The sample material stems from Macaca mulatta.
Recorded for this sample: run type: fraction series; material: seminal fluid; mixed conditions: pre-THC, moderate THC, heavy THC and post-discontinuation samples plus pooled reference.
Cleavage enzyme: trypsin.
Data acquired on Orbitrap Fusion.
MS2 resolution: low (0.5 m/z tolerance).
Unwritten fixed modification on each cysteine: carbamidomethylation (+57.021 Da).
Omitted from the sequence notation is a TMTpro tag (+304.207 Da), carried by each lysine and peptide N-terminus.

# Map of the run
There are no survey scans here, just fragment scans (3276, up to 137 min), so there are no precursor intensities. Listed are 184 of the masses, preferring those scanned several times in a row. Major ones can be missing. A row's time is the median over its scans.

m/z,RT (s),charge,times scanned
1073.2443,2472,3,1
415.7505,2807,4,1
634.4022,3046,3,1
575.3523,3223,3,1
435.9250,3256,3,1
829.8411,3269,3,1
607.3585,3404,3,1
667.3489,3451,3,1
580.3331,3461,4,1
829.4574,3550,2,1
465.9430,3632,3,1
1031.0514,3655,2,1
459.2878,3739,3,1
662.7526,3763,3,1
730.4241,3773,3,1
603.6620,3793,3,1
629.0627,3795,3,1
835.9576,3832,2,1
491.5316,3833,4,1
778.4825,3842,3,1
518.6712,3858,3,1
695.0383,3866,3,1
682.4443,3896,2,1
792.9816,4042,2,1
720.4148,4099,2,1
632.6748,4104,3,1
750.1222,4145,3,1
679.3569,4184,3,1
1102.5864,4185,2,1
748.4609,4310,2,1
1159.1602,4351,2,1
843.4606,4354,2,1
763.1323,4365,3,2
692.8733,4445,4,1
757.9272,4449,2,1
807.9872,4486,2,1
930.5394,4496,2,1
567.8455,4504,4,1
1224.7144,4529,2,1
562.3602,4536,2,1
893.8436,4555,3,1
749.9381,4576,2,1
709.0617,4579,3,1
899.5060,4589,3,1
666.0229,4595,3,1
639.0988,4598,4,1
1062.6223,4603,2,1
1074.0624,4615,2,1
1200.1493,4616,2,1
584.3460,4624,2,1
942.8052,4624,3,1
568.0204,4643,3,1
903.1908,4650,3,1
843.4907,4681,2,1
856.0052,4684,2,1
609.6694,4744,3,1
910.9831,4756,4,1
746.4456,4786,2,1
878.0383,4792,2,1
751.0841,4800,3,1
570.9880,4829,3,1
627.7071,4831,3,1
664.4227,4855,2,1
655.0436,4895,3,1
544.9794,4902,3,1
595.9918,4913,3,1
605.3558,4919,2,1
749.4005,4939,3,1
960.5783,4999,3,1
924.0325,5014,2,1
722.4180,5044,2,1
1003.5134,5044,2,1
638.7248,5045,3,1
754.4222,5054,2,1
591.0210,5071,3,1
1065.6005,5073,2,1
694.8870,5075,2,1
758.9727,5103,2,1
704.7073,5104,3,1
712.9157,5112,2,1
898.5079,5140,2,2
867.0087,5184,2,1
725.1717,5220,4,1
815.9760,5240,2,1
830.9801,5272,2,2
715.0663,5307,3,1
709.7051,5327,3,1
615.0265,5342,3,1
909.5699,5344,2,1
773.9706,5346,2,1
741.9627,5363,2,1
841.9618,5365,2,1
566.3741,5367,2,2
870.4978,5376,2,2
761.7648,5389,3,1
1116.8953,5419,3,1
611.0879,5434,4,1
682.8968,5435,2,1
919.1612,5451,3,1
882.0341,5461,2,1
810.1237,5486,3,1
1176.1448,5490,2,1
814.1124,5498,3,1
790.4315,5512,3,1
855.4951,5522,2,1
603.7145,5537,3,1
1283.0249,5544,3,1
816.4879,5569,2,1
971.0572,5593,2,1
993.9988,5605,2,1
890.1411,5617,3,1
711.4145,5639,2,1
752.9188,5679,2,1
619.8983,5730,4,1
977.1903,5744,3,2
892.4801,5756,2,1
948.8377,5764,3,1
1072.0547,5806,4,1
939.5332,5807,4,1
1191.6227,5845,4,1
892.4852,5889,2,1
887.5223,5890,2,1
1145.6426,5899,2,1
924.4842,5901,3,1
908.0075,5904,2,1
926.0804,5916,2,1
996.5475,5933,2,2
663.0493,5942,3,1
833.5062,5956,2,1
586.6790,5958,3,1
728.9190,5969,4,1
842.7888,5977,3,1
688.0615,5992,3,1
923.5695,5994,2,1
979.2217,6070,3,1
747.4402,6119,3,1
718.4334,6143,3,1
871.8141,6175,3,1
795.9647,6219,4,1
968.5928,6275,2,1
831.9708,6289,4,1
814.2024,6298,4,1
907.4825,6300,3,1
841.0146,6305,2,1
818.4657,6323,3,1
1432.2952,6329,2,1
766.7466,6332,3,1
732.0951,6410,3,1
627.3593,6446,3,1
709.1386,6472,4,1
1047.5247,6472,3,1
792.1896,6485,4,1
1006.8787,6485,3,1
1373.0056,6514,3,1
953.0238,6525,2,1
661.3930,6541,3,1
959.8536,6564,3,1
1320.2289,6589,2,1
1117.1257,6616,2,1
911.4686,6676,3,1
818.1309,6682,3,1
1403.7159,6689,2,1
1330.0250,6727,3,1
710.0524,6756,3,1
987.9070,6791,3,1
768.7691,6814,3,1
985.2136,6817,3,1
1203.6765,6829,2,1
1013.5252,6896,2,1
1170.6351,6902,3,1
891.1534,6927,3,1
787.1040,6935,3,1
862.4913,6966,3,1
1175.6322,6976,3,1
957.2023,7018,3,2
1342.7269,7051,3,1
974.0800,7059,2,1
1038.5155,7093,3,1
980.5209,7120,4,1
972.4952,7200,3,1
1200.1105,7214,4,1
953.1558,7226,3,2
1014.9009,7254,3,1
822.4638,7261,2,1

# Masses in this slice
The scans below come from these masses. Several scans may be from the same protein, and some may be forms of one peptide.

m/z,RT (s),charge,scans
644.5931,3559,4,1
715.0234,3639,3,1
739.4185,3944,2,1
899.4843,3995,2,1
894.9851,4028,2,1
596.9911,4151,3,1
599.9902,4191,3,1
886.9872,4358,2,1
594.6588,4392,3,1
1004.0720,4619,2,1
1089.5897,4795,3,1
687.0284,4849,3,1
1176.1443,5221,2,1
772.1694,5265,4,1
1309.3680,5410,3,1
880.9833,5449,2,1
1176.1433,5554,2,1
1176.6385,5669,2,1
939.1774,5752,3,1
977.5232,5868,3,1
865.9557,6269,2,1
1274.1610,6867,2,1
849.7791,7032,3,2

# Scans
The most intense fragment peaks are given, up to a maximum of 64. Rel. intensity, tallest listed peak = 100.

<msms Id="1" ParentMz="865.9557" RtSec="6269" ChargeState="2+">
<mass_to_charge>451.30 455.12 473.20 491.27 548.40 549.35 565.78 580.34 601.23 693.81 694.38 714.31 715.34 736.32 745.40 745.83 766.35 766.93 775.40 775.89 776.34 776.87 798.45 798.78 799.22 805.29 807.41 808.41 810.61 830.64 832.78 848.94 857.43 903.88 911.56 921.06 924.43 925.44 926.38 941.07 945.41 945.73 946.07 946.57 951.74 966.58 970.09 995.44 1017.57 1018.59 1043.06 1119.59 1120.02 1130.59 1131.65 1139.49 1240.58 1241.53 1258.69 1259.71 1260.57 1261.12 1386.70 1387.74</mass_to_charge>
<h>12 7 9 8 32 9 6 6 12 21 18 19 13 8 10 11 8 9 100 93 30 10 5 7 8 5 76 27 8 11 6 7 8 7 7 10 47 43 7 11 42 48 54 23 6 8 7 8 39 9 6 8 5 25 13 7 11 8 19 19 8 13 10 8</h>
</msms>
Ions assigned: y3-H2O at 455.12 | y3 at 473.20 | b1 at 491.27 | y4 at 601.23 | y5 at 714.31 | b4 at 736.32 | b5 at 807.41 | b5 isotope at 808.41 | y7 at 924.43 | y8 at 995.44 | b7 at 1017.57 | b7 isotope at 1018.59 | b8 at 1130.59 | b8 isotope at 1131.65 | y10 at 1139.49 | y11 at 1240.58 | y11 isotope at 1241.53 | b9 at 1258.69 | b10 at 1386.70 | b10 isotope at 1387.74
Suggested sequence: WTGSAPILQQYY (0.99)
Source protein: Protein-glutamine gamma-glutamyltransferase 4 (TGM4, A0A5F8AHV0)

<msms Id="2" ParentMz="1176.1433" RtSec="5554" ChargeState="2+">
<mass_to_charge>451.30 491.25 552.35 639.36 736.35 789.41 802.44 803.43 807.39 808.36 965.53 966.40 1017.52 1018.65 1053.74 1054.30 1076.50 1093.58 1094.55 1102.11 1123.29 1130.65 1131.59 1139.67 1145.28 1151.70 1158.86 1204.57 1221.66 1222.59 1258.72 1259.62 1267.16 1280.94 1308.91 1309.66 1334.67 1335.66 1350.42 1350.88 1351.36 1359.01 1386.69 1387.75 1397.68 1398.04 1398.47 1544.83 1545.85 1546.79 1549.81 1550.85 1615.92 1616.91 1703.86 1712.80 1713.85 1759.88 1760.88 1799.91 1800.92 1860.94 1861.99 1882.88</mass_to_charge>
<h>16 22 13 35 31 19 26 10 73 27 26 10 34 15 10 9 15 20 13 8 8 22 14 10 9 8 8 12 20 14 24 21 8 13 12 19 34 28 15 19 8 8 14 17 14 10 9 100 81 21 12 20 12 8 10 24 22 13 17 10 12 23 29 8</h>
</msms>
Compared with scan 1, the neutral mass is about 620.38 Da heavier. The peaks in common include that scan's b1, b4, b5, b7, b8, b9 and b10. Shifted by that mass: scan 1's y3 to 1093.58 (y6 here), y4 to 1221.66 (y7 here), y5 to 1334.67 (y8 here), y7 to 1544.83 (y10 here), y8 to 1615.92 (y11 here).
Ions assigned: y1 at 451.30 | b1 at 491.25 | y2 at 552.35 | y3 at 639.36 | b4 at 736.35 | b5-H2O at 789.41 | y4 at 802.44 | y4 isotope at 803.43 | b5 at 807.39 | b5 isotope at 808.36 | y5 at 965.53 | y5 isotope at 966.40 | b7 at 1017.52 | b7 isotope at 1018.65 | y6-NH3 at 1076.50 | y6 at 1093.58 | y6 isotope at 1094.55 | b8 at 1130.65 | b8 isotope at 1131.59 | y7-NH3 at 1204.57 | y7 at 1221.66 | y7 isotope at 1222.59 | b9 at 1258.72 | b9 isotope at 1259.62 | y8 at 1334.67 | y8 isotope at 1335.66 | b10 at 1386.69 | y10 at 1544.83 | y10 isotope at 1545.85 | b11 at 1549.81 | y11 at 1615.92 | y11 isotope at 1616.91 | b12 at 1712.80 | b12 isotope at 1713.85 | y13 at 1759.88 | b13 at 1799.91 | b13 isotope at 1800.92 | y14 at 1860.94 | y14 isotope at 1861.99 | b14-H2O at 1882.88
Suggested sequence: WTGSAPILQQYYSTK (0.99)
Source protein: Protein-glutamine gamma-glutamyltransferase 4 (TGM4, A0A5F8AHV0)

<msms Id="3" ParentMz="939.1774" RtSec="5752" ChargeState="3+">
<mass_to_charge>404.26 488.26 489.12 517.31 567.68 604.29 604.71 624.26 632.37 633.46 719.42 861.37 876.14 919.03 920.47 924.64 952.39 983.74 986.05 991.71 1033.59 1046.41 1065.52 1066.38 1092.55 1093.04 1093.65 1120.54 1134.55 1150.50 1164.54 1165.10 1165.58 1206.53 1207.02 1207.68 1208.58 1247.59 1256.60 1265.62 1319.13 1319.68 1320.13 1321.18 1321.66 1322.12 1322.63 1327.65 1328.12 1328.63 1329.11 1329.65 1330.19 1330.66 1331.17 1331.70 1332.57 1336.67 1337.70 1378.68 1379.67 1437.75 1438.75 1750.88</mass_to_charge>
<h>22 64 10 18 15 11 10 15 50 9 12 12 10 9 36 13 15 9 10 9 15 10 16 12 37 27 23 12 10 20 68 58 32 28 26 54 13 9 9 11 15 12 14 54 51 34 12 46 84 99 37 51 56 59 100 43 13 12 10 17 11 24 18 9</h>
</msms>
Ions assigned: b1 at 404.26 | y4 at 488.26 | y4 isotope at 489.12 | b2 at 517.31 | y8(2+) or a3 at 604.29 | b3 at 632.37 | b3 isotope at 633.46 | y10(2+) at 719.42 | y13(2+) at 876.14 | y5 at 920.47 | b5 at 952.39 | y6 at 1033.59 | b6 at 1065.52 | b6 isotope at 1066.38 | y16(2+) at 1092.55 | y7 at 1120.54 | b7-H2O at 1134.55 | y17(2+) at 1150.50 | b15(2+) at 1164.54 | y18(2+) at 1206.53 | y8 at 1207.68 | y8 isotope at 1208.58 | b8-H2O at 1247.59 | b8 at 1265.62 | y9-NH3 at 1319.68 | b18(2+) at 1321.18 | y9 at 1336.67 | y9 isotope at 1337.70 | b9 at 1378.68 | b9 isotope at 1379.67 | y10 at 1437.75 | y10 isotope at 1438.75 | y13 at 1750.88
Suggested sequence: VLDCCISLLTESSLKPTDR (0.99)
Source protein: Protein-glutamine gamma-glutamyltransferase 4 (TGM4, A0A5F8AHV0)

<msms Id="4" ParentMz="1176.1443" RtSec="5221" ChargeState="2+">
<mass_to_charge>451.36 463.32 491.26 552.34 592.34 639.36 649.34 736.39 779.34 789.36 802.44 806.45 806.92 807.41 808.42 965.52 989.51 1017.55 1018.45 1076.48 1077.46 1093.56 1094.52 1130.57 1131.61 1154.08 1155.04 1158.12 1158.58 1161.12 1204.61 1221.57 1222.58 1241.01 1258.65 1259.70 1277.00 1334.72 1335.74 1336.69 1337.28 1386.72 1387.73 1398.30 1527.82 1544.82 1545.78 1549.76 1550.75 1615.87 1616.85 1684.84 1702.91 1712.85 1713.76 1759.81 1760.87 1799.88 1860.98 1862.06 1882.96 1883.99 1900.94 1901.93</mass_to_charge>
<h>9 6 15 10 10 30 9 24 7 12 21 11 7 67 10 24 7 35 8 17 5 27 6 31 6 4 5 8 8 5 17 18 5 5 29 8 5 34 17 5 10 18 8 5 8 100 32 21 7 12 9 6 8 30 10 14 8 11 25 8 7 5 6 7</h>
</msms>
The same precursor as scan 2, but 6 min earlier. Shared peaks include scan 2's y5, y6, y7, y8, y10, y11, y13 and y14.
Ions assigned: y1 at 451.36 | a1 at 463.32 | b1 at 491.26 | y2 at 552.34 | b2 at 592.34 | y3 at 639.36 | b3 at 649.34 | b4 at 736.39 | a5 at 779.34 | b5-H2O at 789.36 | y4 at 802.44 | b5 at 807.41 | y5 at 965.52 | a7 at 989.51 | b7 at 1017.55 | b7 isotope at 1018.45 | y6-NH3 at 1076.48 | y6-NH3 isotope at 1077.46 | y6 at 1093.56 | y6 isotope at 1094.52 | b8 at 1130.57 | b8 isotope at 1131.61 | y7-NH3 at 1204.61 | y7 at 1221.57 | y7 isotope at 1222.58 | b9 at 1258.65 | b9 isotope at 1259.70 | y8 at 1334.72 | y8 isotope at 1335.74 | b10 at 1386.72 | b10 isotope at 1387.73 | y10-NH3 at 1527.82 | y10 at 1544.82 | y10 isotope at 1545.78 | b11 at 1549.76 | b11 isotope at 1550.75 | y11 at 1615.87 | y11 isotope at 1616.85 | y12 at 1702.91 | b12 at 1712.85 | b12 isotope at 1713.76 | y13 at 1759.81 | y13 isotope at 1760.87 | b13 at 1799.88 | y14 at 1860.98 | y14 isotope at 1862.06 | b14-H2O at 1882.96 | b14 at 1900.94 | b14 isotope at 1901.93
Suggested sequence: WTGSAPILQQYYSTK (0.99)
Source protein: Protein-glutamine gamma-glutamyltransferase 4 (TGM4, A0A5F8AHV0)

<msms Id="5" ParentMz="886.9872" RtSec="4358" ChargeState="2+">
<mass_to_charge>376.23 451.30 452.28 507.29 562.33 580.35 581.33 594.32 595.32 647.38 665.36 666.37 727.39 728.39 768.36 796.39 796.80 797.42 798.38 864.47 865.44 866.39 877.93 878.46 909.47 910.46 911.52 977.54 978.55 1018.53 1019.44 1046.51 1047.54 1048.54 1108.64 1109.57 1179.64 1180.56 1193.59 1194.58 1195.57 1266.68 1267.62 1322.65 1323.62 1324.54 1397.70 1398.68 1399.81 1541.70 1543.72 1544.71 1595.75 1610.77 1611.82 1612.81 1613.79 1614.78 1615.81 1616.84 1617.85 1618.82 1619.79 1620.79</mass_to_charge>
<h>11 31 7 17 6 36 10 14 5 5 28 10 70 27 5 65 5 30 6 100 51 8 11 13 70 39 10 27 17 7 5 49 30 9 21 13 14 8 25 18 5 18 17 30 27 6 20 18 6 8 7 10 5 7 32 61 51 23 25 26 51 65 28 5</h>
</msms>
Ions assigned: b1 at 376.23 | y1 at 451.30 | y1 isotope at 452.28 | b2 at 507.29 | y2-H2O at 562.33 | y2 at 580.35 | y2 isotope at 581.33 | b3 at 594.32 | b3 isotope at 595.32 | b4-H2O at 647.38 | b4 at 665.36 | b4 isotope at 666.37 | y3 at 727.39 | y3 isotope at 728.39 | a5 at 768.36 | b5 at 796.39 | y4 at 864.47 | y4 isotope at 865.44 | parent-H2O(2+) at 877.93 | b6 at 909.47 | b6 isotope at 910.46 | y5 at 977.54 | y5 isotope at 978.55 | a7 at 1018.53 | b7 at 1046.51 | b7 isotope at 1047.54 | y6 at 1108.64 | y6 isotope at 1109.57 | y7 at 1179.64 | y7 isotope at 1180.56 | b8 at 1193.59 | b8 isotope at 1194.58 | y8 at 1266.68 | y8 isotope at 1267.62 | b9 at 1322.65 | b9 isotope at 1323.62 | y9 at 1397.70 | y9 isotope at 1398.68
Suggested sequence: AMSAMIHFEK (0.99)
Source protein: Protein-glutamine gamma-glutamyltransferase 4 (TGM4, A0A5F8AHV0)

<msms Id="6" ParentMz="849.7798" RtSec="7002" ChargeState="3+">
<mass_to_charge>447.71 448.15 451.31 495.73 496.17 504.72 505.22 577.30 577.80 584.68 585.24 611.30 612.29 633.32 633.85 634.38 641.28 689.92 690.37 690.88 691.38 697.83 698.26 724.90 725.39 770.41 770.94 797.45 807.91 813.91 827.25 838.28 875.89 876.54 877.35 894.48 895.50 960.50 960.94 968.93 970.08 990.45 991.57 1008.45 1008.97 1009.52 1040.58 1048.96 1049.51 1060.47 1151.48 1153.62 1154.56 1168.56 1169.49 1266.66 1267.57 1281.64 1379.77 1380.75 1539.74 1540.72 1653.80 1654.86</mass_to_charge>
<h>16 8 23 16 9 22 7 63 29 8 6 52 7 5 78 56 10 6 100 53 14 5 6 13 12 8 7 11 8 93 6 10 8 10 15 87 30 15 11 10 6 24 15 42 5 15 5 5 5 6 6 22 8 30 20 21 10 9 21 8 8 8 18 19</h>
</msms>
Ions assigned: y4(2+) at 447.71 | y1 at 451.31 | b6(2+) or y5-H2O(2+) at 495.73 | y5(2+) at 504.72 | b7(2+) at 577.30 | y6(2+) at 584.68 | y2 at 611.30 | y2 isotope at 612.29 | b8(2+) at 633.85 | y7(2+) at 641.28 | b9(2+) at 690.37 | y8(2+) at 697.83 | y3 at 797.45 | b12(2+) at 875.89 | b5 at 877.35 | y4 at 894.48 | y4 isotope at 895.50 | b13(2+) at 968.93 | b6 or y5-H2O at 990.45 | y5 at 1008.45 | b14(2+) at 1049.51 | y6-NH3 at 1151.48 | b7 at 1153.62 | b7 isotope at 1154.56 | y6 at 1168.56 | y6 isotope at 1169.49 | b8 at 1266.66 | b8 isotope at 1267.57 | y7 at 1281.64 | b9 at 1379.77 | b9 isotope at 1380.75 | b10 at 1539.74 | b11 at 1653.80 | b11 isotope at 1654.86
Suggested sequence: SEENILYLLCNPWCK (0.99)
Source protein: Protein-glutamine gamma-glutamyltransferase 4 (TGM4, A0A5F8AHV0)

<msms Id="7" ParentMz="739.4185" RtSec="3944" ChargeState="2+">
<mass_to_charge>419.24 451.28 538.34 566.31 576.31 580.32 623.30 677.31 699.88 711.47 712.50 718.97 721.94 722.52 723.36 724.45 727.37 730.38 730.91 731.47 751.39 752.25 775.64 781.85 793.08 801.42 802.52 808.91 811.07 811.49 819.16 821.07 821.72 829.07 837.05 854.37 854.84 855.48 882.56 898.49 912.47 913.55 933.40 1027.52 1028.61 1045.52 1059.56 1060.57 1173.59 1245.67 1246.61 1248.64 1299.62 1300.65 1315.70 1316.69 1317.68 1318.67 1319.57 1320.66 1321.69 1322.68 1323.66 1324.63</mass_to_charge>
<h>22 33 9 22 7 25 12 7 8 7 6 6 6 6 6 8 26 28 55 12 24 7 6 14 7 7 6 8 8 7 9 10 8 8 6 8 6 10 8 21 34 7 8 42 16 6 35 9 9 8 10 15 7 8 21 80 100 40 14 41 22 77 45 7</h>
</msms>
Ions assigned: b1 at 419.24 | y1 at 451.28 | a2 at 538.34 | b2 at 566.31 | y2 at 580.32 | b3 at 623.30 | y3 at 727.37 | parent-H2O(2+) at 730.38 | b4 at 751.39 | b4 isotope at 752.25 | y4 at 855.48 | b5 at 898.49 | y5 at 912.47 | y5 isotope at 913.55 | b6 at 1027.52 | b6 isotope at 1028.61 | y6 at 1059.56 | y6 isotope at 1060.57
Suggested sequence: NFGQFEK (0.99)
Source protein: Protein-glutamine gamma-glutamyltransferase 4 (TGM4, A0A5F8AHV0)

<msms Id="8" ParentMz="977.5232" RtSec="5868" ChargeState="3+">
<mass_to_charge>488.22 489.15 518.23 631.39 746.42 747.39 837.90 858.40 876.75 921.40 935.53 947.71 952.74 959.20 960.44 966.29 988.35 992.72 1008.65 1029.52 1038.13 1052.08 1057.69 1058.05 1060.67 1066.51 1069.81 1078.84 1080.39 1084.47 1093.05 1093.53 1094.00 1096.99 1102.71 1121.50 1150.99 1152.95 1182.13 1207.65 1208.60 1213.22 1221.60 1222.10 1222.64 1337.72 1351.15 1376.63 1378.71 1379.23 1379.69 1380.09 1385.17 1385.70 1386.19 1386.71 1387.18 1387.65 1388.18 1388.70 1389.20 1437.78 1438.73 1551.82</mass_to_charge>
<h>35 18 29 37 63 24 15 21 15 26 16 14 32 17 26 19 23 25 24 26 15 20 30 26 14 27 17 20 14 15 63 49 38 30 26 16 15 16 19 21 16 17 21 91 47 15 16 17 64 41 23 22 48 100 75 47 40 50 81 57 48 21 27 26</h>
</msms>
Ions assigned: b2 or y11(3+) at 518.23 | b3 at 631.39 | b4 at 746.42 | b4 isotope at 747.39 | y13(2+) at 876.75 | y5 at 921.40 | b6 at 1066.51 | y16(2+) at 1093.05 | y7 at 1121.50 | y17(2+) at 1150.99 | b16(2+) at 1222.10 | y9 at 1337.72 | b19(2+) at 1378.71 | y10 at 1438.73 | y11 at 1551.82
Suggested sequence: NVLDCCISLLTESSLKPTDR[+0.9840] (0.20); or NVLDCCISLLTESSLKPTDR via the M+1 peak (0.10)
Either deamidation, or the instrument picked a heavier isotope.
Source protein: Protein-glutamine gamma-glutamyltransferase 4 (TGM4, A0A5F8AHV0), if the peptide is right

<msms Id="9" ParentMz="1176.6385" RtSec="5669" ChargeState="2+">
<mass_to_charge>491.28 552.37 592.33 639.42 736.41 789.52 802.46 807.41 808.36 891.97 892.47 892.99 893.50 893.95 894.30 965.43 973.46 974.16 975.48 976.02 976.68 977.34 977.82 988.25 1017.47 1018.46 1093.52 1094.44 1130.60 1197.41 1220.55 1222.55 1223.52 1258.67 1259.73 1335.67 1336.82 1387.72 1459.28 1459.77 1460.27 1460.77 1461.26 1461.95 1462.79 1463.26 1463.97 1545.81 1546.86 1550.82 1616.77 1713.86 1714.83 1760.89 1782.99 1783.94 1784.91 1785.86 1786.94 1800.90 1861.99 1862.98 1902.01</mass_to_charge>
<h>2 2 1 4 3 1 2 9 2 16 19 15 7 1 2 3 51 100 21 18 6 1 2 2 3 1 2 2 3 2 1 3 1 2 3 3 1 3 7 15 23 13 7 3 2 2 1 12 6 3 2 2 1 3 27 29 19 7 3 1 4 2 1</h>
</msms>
Compared with scan 4, the neutral mass is about 0.99 Da heavier. Shared peaks include scan 4's b4, b5, b7, b8, y2, y3, y4 and y5.
Ions assigned: y2 at 552.37 | y3 at 639.42 | b4 at 736.41 | y4 at 802.46 | b5 at 807.41 | b5 isotope at 808.36 | y5 at 965.43 | b7 at 1017.47 | b7 isotope at 1018.46 | b8 at 1130.60 | y7 at 1222.55 | y7 isotope at 1223.52 | b9 at 1259.73 | y8 at 1335.67 | y8 isotope at 1336.82 | b10 at 1387.72 | y10 at 1545.81 | y10 isotope at 1546.86 | b11 at 1550.82 | b12 at 1713.86 | b12 isotope at 1714.83 | y13 at 1760.89 | b13-H2O at 1782.99 | b13 at 1800.90 | y14 at 1861.99 | y14 isotope at 1862.98 | b14 at 1902.01
Suggested sequence: WTGSAPILQ[+0.9840]QYYSTK (0.55); or WTGSAPILQQ[+0.9840]YYSTK (0.40)
The site of the modification is ambiguous.
Source protein: Protein-glutamine gamma-glutamyltransferase 4 (TGM4, A0A5F8AHV0)

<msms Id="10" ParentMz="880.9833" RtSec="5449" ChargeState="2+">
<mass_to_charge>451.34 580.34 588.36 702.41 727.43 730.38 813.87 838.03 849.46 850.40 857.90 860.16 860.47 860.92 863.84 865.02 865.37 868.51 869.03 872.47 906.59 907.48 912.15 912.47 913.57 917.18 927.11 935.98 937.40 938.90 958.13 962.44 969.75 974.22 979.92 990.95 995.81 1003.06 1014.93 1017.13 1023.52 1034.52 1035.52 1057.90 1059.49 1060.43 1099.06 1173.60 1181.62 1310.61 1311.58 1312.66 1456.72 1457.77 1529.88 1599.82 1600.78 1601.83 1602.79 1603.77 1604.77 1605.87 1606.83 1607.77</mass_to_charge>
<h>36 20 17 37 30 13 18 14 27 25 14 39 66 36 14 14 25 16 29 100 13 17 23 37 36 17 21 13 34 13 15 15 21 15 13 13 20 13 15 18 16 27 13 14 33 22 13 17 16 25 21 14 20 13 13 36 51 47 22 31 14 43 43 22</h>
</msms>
Relative to scan 7, this peptide measures about 283.13 Da heavier. Shared peaks include that scan's y1, y2, y3, y5 and y6. Moved by the same mass: that scan's b1 to 702.41 (b3 here), b2 to 849.46 (b4 here), b3 to 906.59 (b5 here), b4 to 1034.52 (b6 here), b5 to 1181.62 (b7 here).
Ions assigned: y1 at 451.34 | y2 at 580.34 | b2 at 588.36 | b3 at 702.41 | y3 at 727.43 | b4 at 849.46 | b5 at 906.59 | y5 at 912.47 | b6 at 1034.52 | b6 isotope at 1035.52 | y6 at 1059.49 | y6 isotope at 1060.43 | y7 at 1173.60 | b7 at 1181.62 | b8 at 1310.61 | b8 isotope at 1311.58
Suggested sequence: PWNFGQFEK (0.99)
Source protein: Protein-glutamine gamma-glutamyltransferase 4 (TGM4, A0A5F8AHV0)

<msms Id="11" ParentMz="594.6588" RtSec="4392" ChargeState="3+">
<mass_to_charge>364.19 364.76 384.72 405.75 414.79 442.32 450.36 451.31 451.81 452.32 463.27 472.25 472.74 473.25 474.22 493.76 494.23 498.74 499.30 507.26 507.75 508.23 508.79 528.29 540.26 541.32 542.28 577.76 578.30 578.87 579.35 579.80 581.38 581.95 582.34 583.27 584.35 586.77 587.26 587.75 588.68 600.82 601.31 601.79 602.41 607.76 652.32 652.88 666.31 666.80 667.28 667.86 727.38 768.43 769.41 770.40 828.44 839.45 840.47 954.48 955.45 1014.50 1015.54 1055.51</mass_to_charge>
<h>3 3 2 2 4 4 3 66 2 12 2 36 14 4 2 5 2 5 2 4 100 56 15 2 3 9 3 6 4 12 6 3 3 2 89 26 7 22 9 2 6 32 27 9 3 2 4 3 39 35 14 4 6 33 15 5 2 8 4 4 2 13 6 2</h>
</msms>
Ions assigned: y3(2+) at 384.72 | b4(2+) at 414.79 | b1 at 442.32 | y1 at 451.31 | b5(2+) at 472.25 | b6(2+) at 507.75 | b2 at 541.32 | b2 isotope at 542.28 | y2 at 582.34 | y2 isotope at 583.27 | b7(2+) at 600.82 | b8(2+) at 666.31 | b3 at 727.38 | y3 at 768.43 | y3 isotope at 769.41 | b4 at 828.44 | y4 at 839.45 | y4 isotope at 840.47 | y5 at 954.48 | y5 isotope at 955.45 | b6 at 1014.50 | b6 isotope at 1015.54 | y6 at 1055.51
Suggested sequence: HVWTDAWMK (0.99)
Source protein: Protein-glutamine gamma-glutamyltransferase 4 (TGM4, A0A5F8AHV0)

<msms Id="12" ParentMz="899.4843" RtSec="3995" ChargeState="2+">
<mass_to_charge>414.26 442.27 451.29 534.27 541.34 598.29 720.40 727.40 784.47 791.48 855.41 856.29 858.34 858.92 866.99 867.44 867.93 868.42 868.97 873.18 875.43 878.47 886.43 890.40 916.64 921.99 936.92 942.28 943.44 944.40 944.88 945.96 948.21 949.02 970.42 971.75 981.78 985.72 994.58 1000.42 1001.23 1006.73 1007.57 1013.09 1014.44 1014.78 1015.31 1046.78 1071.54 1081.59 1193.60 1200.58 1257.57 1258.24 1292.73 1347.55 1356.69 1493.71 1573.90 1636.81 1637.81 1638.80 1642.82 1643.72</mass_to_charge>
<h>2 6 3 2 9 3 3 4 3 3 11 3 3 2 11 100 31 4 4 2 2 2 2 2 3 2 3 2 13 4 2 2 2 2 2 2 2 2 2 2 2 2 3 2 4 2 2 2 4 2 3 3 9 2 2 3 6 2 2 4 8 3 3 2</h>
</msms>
Relative to scan 11, the neutral mass is about 16.00 Da heavier. The peaks in common include scan 11's b1, b2, b3, b6 and y1. Moved by the same mass: scan 11's y2 to 598.29, y3 to 784.47, y4 to 855.41, y6 to 1071.54.
Ions assigned: a1 at 414.26 | b1 at 442.27 | y1 at 451.29 | b2 at 541.34 | y2 at 598.29 | b3 at 727.40 | y3 at 784.47 | y4 at 855.41 | y4 isotope at 856.29 | parent-H2O(2+) at 890.40 | b5 at 943.44 | b5 isotope at 944.40 | b6 at 1014.44 | y6 at 1071.54 | b7 at 1200.58 | y7 at 1257.57 | b8 at 1347.55 | y8 at 1356.69
Suggested sequence: HVWTDAWM[+15.9949]K (0.99)
Source protein: Protein-glutamine gamma-glutamyltransferase 4 (TGM4, A0A5F8AHV0)

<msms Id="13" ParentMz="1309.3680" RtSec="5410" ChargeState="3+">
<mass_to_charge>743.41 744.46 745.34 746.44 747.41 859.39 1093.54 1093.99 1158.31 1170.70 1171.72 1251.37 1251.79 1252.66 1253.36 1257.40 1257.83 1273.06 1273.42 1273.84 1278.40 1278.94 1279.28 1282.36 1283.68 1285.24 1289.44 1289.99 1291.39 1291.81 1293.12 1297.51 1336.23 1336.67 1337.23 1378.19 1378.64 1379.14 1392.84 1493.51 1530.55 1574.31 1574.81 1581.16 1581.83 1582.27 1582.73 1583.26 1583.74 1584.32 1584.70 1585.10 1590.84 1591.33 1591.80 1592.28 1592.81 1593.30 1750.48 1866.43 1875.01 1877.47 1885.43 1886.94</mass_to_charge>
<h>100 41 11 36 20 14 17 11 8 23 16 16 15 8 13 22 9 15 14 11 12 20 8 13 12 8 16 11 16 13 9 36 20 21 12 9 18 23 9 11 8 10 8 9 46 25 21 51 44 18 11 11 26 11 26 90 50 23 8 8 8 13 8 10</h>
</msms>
Ions assigned: y6 at 743.41 | y6 isotope at 744.46 | b4 at 746.44 | b4 isotope at 747.41 | y9 at 1170.70 | y9 isotope at 1171.72 | b19(2+) at 1378.64 | b22-H2O(2+) or b22-NH3(2+) at 1583.26 | b22(2+) at 1592.28
Suggested sequence: NVLDCCISLLTESSLKPTDRRDPVLVCR via the M+1 peak (0.55)
Source protein: Protein-glutamine gamma-glutamyltransferase 4 (TGM4, A0A5F8AHV0), if the peptide is right

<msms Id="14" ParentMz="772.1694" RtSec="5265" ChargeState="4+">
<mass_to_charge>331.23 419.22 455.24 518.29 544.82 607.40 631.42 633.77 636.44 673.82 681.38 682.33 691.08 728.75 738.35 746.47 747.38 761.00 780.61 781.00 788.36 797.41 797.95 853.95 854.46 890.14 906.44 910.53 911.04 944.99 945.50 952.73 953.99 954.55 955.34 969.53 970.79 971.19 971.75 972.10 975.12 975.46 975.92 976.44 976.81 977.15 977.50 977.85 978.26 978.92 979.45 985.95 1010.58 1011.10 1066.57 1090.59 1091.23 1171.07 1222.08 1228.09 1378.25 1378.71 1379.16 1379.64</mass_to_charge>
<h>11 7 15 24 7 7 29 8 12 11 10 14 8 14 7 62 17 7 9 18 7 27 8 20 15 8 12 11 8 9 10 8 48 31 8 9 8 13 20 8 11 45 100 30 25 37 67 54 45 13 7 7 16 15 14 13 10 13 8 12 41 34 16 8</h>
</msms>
Ions assigned: y2 at 331.23 | b1 at 419.22 | b2 at 518.29 | y13(3+) at 607.40 | b3 at 631.42 | y14(3+) at 636.44 | b4 at 746.47 | b4 isotope at 747.38 | y17(3+) at 781.00 | y11(2+) or b11(2+) at 797.41 | y12(2+) at 853.95 | y20(3+) at 890.14 | b5 at 906.44 | y13(2+) at 910.53 | y14(2+) at 953.99 | y15(2+) at 1010.58 | b6 at 1066.57 | y16(2+) at 1090.59 | y17(2+) at 1171.07 | b16(2+) at 1222.08 | y18(2+) at 1228.09 | b19(2+) at 1378.25
Suggested sequence: NVLDCCISLLTESSLKPTDRR (0.99)
Source protein: Protein-glutamine gamma-glutamyltransferase 4 (TGM4, A0A5F8AHV0)

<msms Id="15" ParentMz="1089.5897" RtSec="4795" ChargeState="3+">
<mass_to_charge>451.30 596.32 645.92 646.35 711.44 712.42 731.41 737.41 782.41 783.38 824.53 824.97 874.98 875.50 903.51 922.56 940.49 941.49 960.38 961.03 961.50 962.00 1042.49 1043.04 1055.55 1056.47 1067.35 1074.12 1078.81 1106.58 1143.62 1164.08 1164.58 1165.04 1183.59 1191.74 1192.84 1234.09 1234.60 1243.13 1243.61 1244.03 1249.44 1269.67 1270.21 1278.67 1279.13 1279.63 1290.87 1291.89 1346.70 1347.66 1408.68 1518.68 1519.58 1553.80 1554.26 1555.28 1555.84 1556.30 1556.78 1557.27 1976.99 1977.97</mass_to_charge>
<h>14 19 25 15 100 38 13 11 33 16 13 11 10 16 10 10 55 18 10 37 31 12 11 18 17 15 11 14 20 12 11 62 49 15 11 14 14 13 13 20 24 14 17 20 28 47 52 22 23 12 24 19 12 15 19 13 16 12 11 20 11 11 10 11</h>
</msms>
Ions assigned: y1 at 451.30 | y2-H2O or b6(2+) at 596.32 | b7(2+) at 645.92 | y3 at 711.44 | y3 isotope at 712.42 | y10(2+) or b9(2+) at 731.41 | b1 at 737.41 | y4 at 782.41 | y4 isotope at 783.38 | b10(2+) at 824.53 | b11(2+) at 875.50 | y13(2+) or b12(2+) at 903.51 | b3 at 922.56 | y6 at 940.49 | y6 isotope at 941.49 | y14(2+) at 960.38 | b13(2+) at 961.50 | b14(2+) at 1043.04 | y7 at 1055.55 | b5 at 1078.81 | b15(2+) at 1106.58 | b16(2+) at 1164.08 | y8 at 1183.59 | b6 at 1191.74 | b17(2+) at 1192.84 | b18(2+) at 1243.61 | b19-H2O(2+) at 1269.67 | b19(2+) at 1279.13 | b7 at 1290.87 | b7 isotope at 1291.89 | y9 at 1346.70 | y9 isotope at 1347.66 | b21(2+) at 1408.68 | y11 at 1518.68 | y15 at 1976.99 | y15 isotope at 1977.97
Suggested sequence: KGQGVLVGNWTGDYQDGTAPYK (0.99)
Source protein: Protein-glutamine gamma-glutamyltransferase 4 (TGM4, A0A5F8AHV0)

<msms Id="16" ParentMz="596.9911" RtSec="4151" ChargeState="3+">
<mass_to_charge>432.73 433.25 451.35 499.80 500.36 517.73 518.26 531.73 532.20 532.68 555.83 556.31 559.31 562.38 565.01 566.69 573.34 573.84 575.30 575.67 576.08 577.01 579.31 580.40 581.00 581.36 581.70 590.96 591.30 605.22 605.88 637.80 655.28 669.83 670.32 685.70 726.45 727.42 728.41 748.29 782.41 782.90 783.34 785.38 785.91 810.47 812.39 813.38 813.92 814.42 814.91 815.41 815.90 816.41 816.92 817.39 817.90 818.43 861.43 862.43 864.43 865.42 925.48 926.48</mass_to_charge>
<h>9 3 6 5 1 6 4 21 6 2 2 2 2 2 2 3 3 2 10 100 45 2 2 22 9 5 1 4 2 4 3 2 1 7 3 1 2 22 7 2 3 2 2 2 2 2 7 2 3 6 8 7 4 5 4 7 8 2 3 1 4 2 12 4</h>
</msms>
Compared with scan 5, the neutral mass is about 15.99 Da heavier. Shared peaks include scan 5's y1, y2, y3 and y4. Shifted by that mass: that scan's b5 to 812.39, b6 to 925.48.
Ions assigned: y4(2+) at 432.73 | y1 at 451.35 | b7(2+) at 531.73 | y2 at 580.40 | b9(2+) at 669.83 | y3 at 727.42 | y3 isotope at 728.41 | b5 at 812.39 | b5 isotope at 813.38 | y4 at 864.43 | y4 isotope at 865.42 | b6 at 925.48 | b6 isotope at 926.48
Suggested sequence: AM[+15.9949]SAMIHFEK (0.80); or AMSAM[+15.9949]IHFEK (0.20)
The site of the modification is ambiguous.
Source protein: Protein-glutamine gamma-glutamyltransferase 4 (TGM4, A0A5F8AHV0)

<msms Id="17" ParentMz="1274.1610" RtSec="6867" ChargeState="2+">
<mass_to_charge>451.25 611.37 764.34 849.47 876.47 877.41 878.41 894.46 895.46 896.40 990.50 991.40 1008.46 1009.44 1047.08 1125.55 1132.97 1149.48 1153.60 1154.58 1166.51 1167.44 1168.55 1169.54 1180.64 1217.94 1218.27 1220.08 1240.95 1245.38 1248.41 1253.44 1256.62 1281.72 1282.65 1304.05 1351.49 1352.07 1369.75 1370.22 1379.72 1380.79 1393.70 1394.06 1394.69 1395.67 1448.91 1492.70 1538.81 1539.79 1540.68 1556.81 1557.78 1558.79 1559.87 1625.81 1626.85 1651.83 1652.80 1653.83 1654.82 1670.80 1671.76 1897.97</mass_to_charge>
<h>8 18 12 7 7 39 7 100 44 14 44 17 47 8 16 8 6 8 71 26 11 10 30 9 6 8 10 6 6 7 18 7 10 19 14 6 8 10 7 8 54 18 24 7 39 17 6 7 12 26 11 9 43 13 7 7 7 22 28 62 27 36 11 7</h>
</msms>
The same neutral mass as scan 6, at another charge, but 2 min earlier. The peaks in common include scan 6's b10, b11, y1, y2, y4, y5, y6 and y7.
Ions assigned: y1 at 451.25 | y2 at 611.37 | b4 at 764.34 | a5 at 849.47 | y4-H2O at 876.47 | b5 at 877.41 | b5 isotope at 878.41 | y4 at 894.46 | y4 isotope at 895.46 | b6 at 990.50 | b6 isotope at 991.40 | y5 at 1008.46 | y5 isotope at 1009.44 | a7 at 1125.55 | b7 at 1153.60 | b7 isotope at 1154.58 | y6 at 1168.55 | y6 isotope at 1169.54 | y7 at 1281.72 | y7 isotope at 1282.65 | b9 at 1379.72 | b9 isotope at 1380.79 | y8 at 1394.69 | y8 isotope at 1395.67 | b10 at 1539.79 | b10 isotope at 1540.68 | y9 at 1557.78 | y9 isotope at 1558.79 | a11 at 1625.81 | y10-H2O at 1652.80 | b11 at 1653.83 | b11 isotope at 1654.82 | y10 at 1670.80 | y10 isotope at 1671.76 | y12 at 1897.97
Suggested sequence: SEENILYLLCNPWCK (0.99)
Source protein: Protein-glutamine gamma-glutamyltransferase 4 (TGM4, A0A5F8AHV0)

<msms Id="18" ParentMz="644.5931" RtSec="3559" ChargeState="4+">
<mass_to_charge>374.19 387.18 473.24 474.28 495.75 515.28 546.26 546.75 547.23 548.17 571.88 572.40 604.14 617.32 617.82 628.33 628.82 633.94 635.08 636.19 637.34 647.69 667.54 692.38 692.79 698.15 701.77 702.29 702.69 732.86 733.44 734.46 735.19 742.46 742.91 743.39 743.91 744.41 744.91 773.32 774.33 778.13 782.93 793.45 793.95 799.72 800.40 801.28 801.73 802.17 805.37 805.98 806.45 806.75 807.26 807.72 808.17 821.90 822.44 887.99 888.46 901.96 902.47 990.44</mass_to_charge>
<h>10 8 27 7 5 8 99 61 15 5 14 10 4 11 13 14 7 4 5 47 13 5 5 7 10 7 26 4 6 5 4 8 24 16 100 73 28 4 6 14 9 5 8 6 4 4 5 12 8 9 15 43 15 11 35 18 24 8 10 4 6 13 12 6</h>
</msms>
Ions assigned: y4 at 374.19 | y7(2+) at 387.18 | y5 at 473.24 | y5 isotope at 474.28 | y9(2+) at 495.75 | b3(2+) at 515.28 | y10(2+) at 546.26 | b4(2+) at 571.88 | b5(2+) at 628.33 | y6 at 636.19 | y6 isotope at 637.34 | b7(2+) at 742.91 | y7 at 773.32 | y7 isotope at 774.33 | b8(2+) at 793.45 | b16(3+) at 801.28 | b9(2+) at 822.44 | b10(2+) at 901.96 | y9 at 990.44
Suggested sequence: KEYILNDTGCHYVGAAR (0.99)
Source protein: Protein-glutamine gamma-glutamyltransferase 4 (TGM4, A0A5F8AHV0)

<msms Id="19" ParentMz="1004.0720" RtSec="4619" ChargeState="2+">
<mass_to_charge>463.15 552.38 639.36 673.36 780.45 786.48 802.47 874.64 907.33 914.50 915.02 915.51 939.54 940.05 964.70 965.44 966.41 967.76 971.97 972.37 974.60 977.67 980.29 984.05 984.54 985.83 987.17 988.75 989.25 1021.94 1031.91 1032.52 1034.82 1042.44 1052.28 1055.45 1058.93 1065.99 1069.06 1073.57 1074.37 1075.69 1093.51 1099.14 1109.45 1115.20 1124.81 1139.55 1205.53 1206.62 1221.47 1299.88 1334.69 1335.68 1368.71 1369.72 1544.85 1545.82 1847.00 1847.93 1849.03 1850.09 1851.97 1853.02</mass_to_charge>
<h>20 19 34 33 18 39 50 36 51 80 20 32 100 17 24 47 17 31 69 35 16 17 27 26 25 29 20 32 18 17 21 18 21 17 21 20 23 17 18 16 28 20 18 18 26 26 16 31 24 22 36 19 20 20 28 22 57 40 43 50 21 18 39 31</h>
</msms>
Against scan 2, the neutral mass is about 344.14 Da lighter. Shared peaks include scan 2's y2, y3, y4, y5, y6, y7, y8 and y10. Shifted by that mass: that scan's b5 to 463.15 (b2 here), b7 to 673.36 (b4 here), b8 to 786.48 (b5 here), b9 to 914.50 (b6 here), b10 to 1042.44 (b7 here).
Ions assigned: b2 at 463.15 | y2 at 552.38 | y3 at 639.36 | b4 at 673.36 | b5 at 786.48 | y4 at 802.47 | b6 at 914.50 | y5 at 965.44 | y5 isotope at 966.41 | b7 at 1042.44 | y6 at 1093.51 | b8 at 1205.53 | b8 isotope at 1206.62 | y7 at 1221.47 | y8 at 1334.69 | y8 isotope at 1335.68 | b9 at 1368.71 | b9 isotope at 1369.72 | y10 at 1544.85 | y10 isotope at 1545.82
Suggested sequence: SAPILQQYYSTK (0.99)
Source protein: Protein-glutamine gamma-glutamyltransferase 4 (TGM4, A0A5F8AHV0)

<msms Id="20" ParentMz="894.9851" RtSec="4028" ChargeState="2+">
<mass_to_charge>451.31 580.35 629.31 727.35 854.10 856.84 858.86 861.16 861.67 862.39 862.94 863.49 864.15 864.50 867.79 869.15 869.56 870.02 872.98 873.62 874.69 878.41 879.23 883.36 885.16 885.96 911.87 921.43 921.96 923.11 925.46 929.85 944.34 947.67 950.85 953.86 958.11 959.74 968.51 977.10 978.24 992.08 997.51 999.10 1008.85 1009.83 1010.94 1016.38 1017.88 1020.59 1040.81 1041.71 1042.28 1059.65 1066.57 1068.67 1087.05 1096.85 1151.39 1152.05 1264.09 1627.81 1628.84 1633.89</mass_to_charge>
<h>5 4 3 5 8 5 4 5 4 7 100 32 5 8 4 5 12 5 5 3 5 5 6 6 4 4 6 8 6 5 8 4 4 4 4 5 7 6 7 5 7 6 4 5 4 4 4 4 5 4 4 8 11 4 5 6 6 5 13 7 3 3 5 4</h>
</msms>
Against scan 5, the neutral mass is about 16.00 Da heavier. The peaks in common include scan 5's y1, y2 and y3. Shifted by that mass: that scan's b6 to 925.46.
Ions assigned: y1 at 451.31 | y2 at 580.35 | y3 at 727.35 | b6 at 925.46
Suggested sequence: AMSAM[+15.9949]IHFEK (0.55); or AM[+15.9949]SAMIHFEK (0.35)
The site of the modification is ambiguous.
Source protein: Protein-glutamine gamma-glutamyltransferase 4 (TGM4, A0A5F8AHV0)

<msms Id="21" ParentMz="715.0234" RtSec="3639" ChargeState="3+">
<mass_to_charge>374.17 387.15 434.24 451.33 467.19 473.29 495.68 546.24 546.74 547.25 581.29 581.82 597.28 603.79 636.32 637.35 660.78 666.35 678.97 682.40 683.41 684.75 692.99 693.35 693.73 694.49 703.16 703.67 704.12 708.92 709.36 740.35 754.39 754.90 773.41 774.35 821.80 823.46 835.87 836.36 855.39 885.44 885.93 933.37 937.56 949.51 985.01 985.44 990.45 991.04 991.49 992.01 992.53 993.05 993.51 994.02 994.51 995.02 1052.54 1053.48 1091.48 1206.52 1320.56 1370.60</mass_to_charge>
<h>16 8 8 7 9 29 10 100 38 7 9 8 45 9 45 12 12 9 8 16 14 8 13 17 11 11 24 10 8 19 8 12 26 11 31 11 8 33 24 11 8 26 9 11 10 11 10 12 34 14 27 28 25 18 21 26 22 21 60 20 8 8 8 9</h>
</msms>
Against scan 18, the neutral mass is about 432.29 Da lighter. Shared peaks include that scan's y4, y5, y6, y7, y7(2+), y9, y9(2+) and y10(2+).
Ions assigned: y4 at 374.17 | y7(2+) at 387.15 | b1 at 434.24 | y8(2+) at 467.19 | y5 at 473.29 | y9(2+) at 495.68 | y10(2+) at 546.24 | b2 at 597.28 | y11(2+) at 603.79 | y6 at 636.32 | y6 isotope at 637.35 | y12(2+) at 660.78 | a3 at 682.40 | b10(2+) at 754.39 | y7 at 773.41 | y7 isotope at 774.35 | b4 at 823.46 | b11(2+) at 835.87 | y15(2+) at 855.39 | b12(2+) at 885.44 | y8 at 933.37 | b5 at 937.56 | b14(2+) at 949.51 | b15(2+) at 985.44 | y9 at 990.45 | b6 at 1052.54 | b6 isotope at 1053.48 | y10 at 1091.48 | y11 at 1206.52 | y12 at 1320.56 | b9 at 1370.60
Suggested sequence: EYILNDTGCHYVGAAR (0.99)
Source protein: Protein-glutamine gamma-glutamyltransferase 4 (TGM4, A0A5F8AHV0)

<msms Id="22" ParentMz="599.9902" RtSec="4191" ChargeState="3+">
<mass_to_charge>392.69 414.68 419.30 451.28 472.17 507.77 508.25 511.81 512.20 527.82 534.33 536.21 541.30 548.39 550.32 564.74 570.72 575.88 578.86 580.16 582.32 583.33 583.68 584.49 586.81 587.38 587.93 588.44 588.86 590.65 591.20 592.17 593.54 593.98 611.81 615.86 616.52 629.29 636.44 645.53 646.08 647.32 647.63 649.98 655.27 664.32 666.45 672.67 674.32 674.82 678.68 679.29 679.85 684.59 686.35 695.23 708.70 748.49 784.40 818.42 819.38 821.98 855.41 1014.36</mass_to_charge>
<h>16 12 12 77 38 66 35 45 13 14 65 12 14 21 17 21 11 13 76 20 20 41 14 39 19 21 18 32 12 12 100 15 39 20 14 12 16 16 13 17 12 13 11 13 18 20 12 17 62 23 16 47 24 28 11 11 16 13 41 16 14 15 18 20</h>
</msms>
The same neutral mass as scan 12, at another charge, but 3 min later. Recurring here: that scan's b2, y1, y3 and y4.
Ions assigned: b4(2+) at 414.68 | y1 at 451.28 | b5(2+) at 472.17 | b6(2+) at 507.77 | y6(2+) at 536.21 | b2 at 541.30 | y7(2+) at 629.29 | b8(2+) at 674.32 | y8(2+) at 679.29 | y3 at 784.40 | y4 at 855.41
Suggested sequence: HVWTDAWM[+15.9949]K (0.90); or HVWTDAW[+15.9949]MK (0.05)
The site of the modification is ambiguous.
Source protein: Protein-glutamine gamma-glutamyltransferase 4 (TGM4, A0A5F8AHV0)

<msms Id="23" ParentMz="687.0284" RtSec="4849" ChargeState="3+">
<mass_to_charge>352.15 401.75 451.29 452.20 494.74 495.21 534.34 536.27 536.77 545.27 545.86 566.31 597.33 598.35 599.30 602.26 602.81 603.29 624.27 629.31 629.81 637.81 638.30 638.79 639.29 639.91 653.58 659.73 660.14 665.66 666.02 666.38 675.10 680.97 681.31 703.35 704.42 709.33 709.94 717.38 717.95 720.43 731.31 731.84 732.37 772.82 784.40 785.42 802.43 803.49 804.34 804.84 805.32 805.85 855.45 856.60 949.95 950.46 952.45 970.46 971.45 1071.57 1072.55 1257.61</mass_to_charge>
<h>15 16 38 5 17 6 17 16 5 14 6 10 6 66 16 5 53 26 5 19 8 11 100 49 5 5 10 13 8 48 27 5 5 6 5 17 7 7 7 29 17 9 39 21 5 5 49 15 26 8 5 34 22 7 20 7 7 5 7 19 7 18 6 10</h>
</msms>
Against scan 12, the neutral mass is about 261.11 Da heavier. Recurring here: scan 12's y1, y2, y3, y4, y6 and y7. Moved by the same mass: scan 12's b1 to 703.35 (b3 here), b2 to 802.43 (b4 here).
Ions assigned: b3(2+) at 352.15 | b4(2+) at 401.75 | y1 at 451.29 | y1 isotope at 452.20 | b5(2+) at 494.74 | y6(2+) or b6-H2O(2+) at 536.27 | b6(2+) at 545.27 | b2 at 566.31 | y2 at 598.35 | y2 isotope at 599.30 | b7(2+) at 602.81 | y7(2+) or b8-H2O(2+) at 629.31 | b8(2+) at 638.30 | b3 at 703.35 | b3 isotope at 704.42 | b9(2+) at 731.31 | y3 at 784.40 | b4 at 802.43 | b4 isotope at 803.49 | b10(2+) at 804.84 | y4 at 855.45 | y4 isotope at 856.60 | y5-H2O at 952.45 | y5 at 970.46 | y6 at 1071.57 | y7 at 1257.61
Suggested sequence: NFHVWTDAWM[+15.9949]K (0.99)
Source protein: Protein-glutamine gamma-glutamyltransferase 4 (TGM4, A0A5F8AHV0)

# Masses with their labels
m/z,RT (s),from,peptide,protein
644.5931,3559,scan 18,KEYILNDTGCHYVGAAR,TGM4
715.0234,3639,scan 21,EYILNDTGCHYVGAAR,TGM4
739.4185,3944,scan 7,NFGQFEK,TGM4
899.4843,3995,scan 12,HVWTDAWM[+15.9949]K,TGM4
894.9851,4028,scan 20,AMSAM[+15.9949]IHFEK (site uncertain),TGM4
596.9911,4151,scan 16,AM[+15.9949]SAMIHFEK (site uncertain),TGM4
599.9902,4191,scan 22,HVWTDAWM[+15.9949]K (site uncertain),TGM4
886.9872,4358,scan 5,AMSAMIHFEK,TGM4
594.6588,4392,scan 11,HVWTDAWMK,TGM4
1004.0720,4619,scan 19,SAPILQQYYSTK,TGM4
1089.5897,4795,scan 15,KGQGVLVGNWTGDYQDGTAPYK,TGM4
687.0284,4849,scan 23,NFHVWTDAWM[+15.9949]K,TGM4
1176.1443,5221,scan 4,WTGSAPILQQYYSTK,TGM4
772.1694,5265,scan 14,NVLDCCISLLTESSLKPTDRR,TGM4
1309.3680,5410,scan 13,NVLDCCISLLTESSLKPTDRRDPVLVCR via the M+1 peak (uncertain),"TGM4, if the peptide is right"
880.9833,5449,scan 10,PWNFGQFEK,TGM4
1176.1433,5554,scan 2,WTGSAPILQQYYSTK,TGM4
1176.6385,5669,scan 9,WTGSAPILQ[+0.9840]QYYSTK (site uncertain),TGM4
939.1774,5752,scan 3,VLDCCISLLTESSLKPTDR,TGM4
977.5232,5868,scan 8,NVLDCCISLLTESSLKPTDR[+0.9840] (only a guess),"TGM4, if the peptide is right"
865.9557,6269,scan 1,WTGSAPILQQYY,TGM4
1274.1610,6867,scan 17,SEENILYLLCNPWCK,TGM4
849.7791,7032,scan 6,SEENILYLLCNPWCK,TGM4

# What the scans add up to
- Scans 1, 2, 3, 4, 5, 6, 7, 9, 10, 11, 12, 14, 15, 16, 17, 18, 19, 20, 21, 22 and 23: 14 peptides of Protein-glutamine gamma-glutamyltransferase 4 (TGM4, A0A5F8AHV0). These scans cover residues 129-143, 156-172, 178-207, 215-260 and 325-335 of its 684 residues. Scans 8 and 13 may belong here too.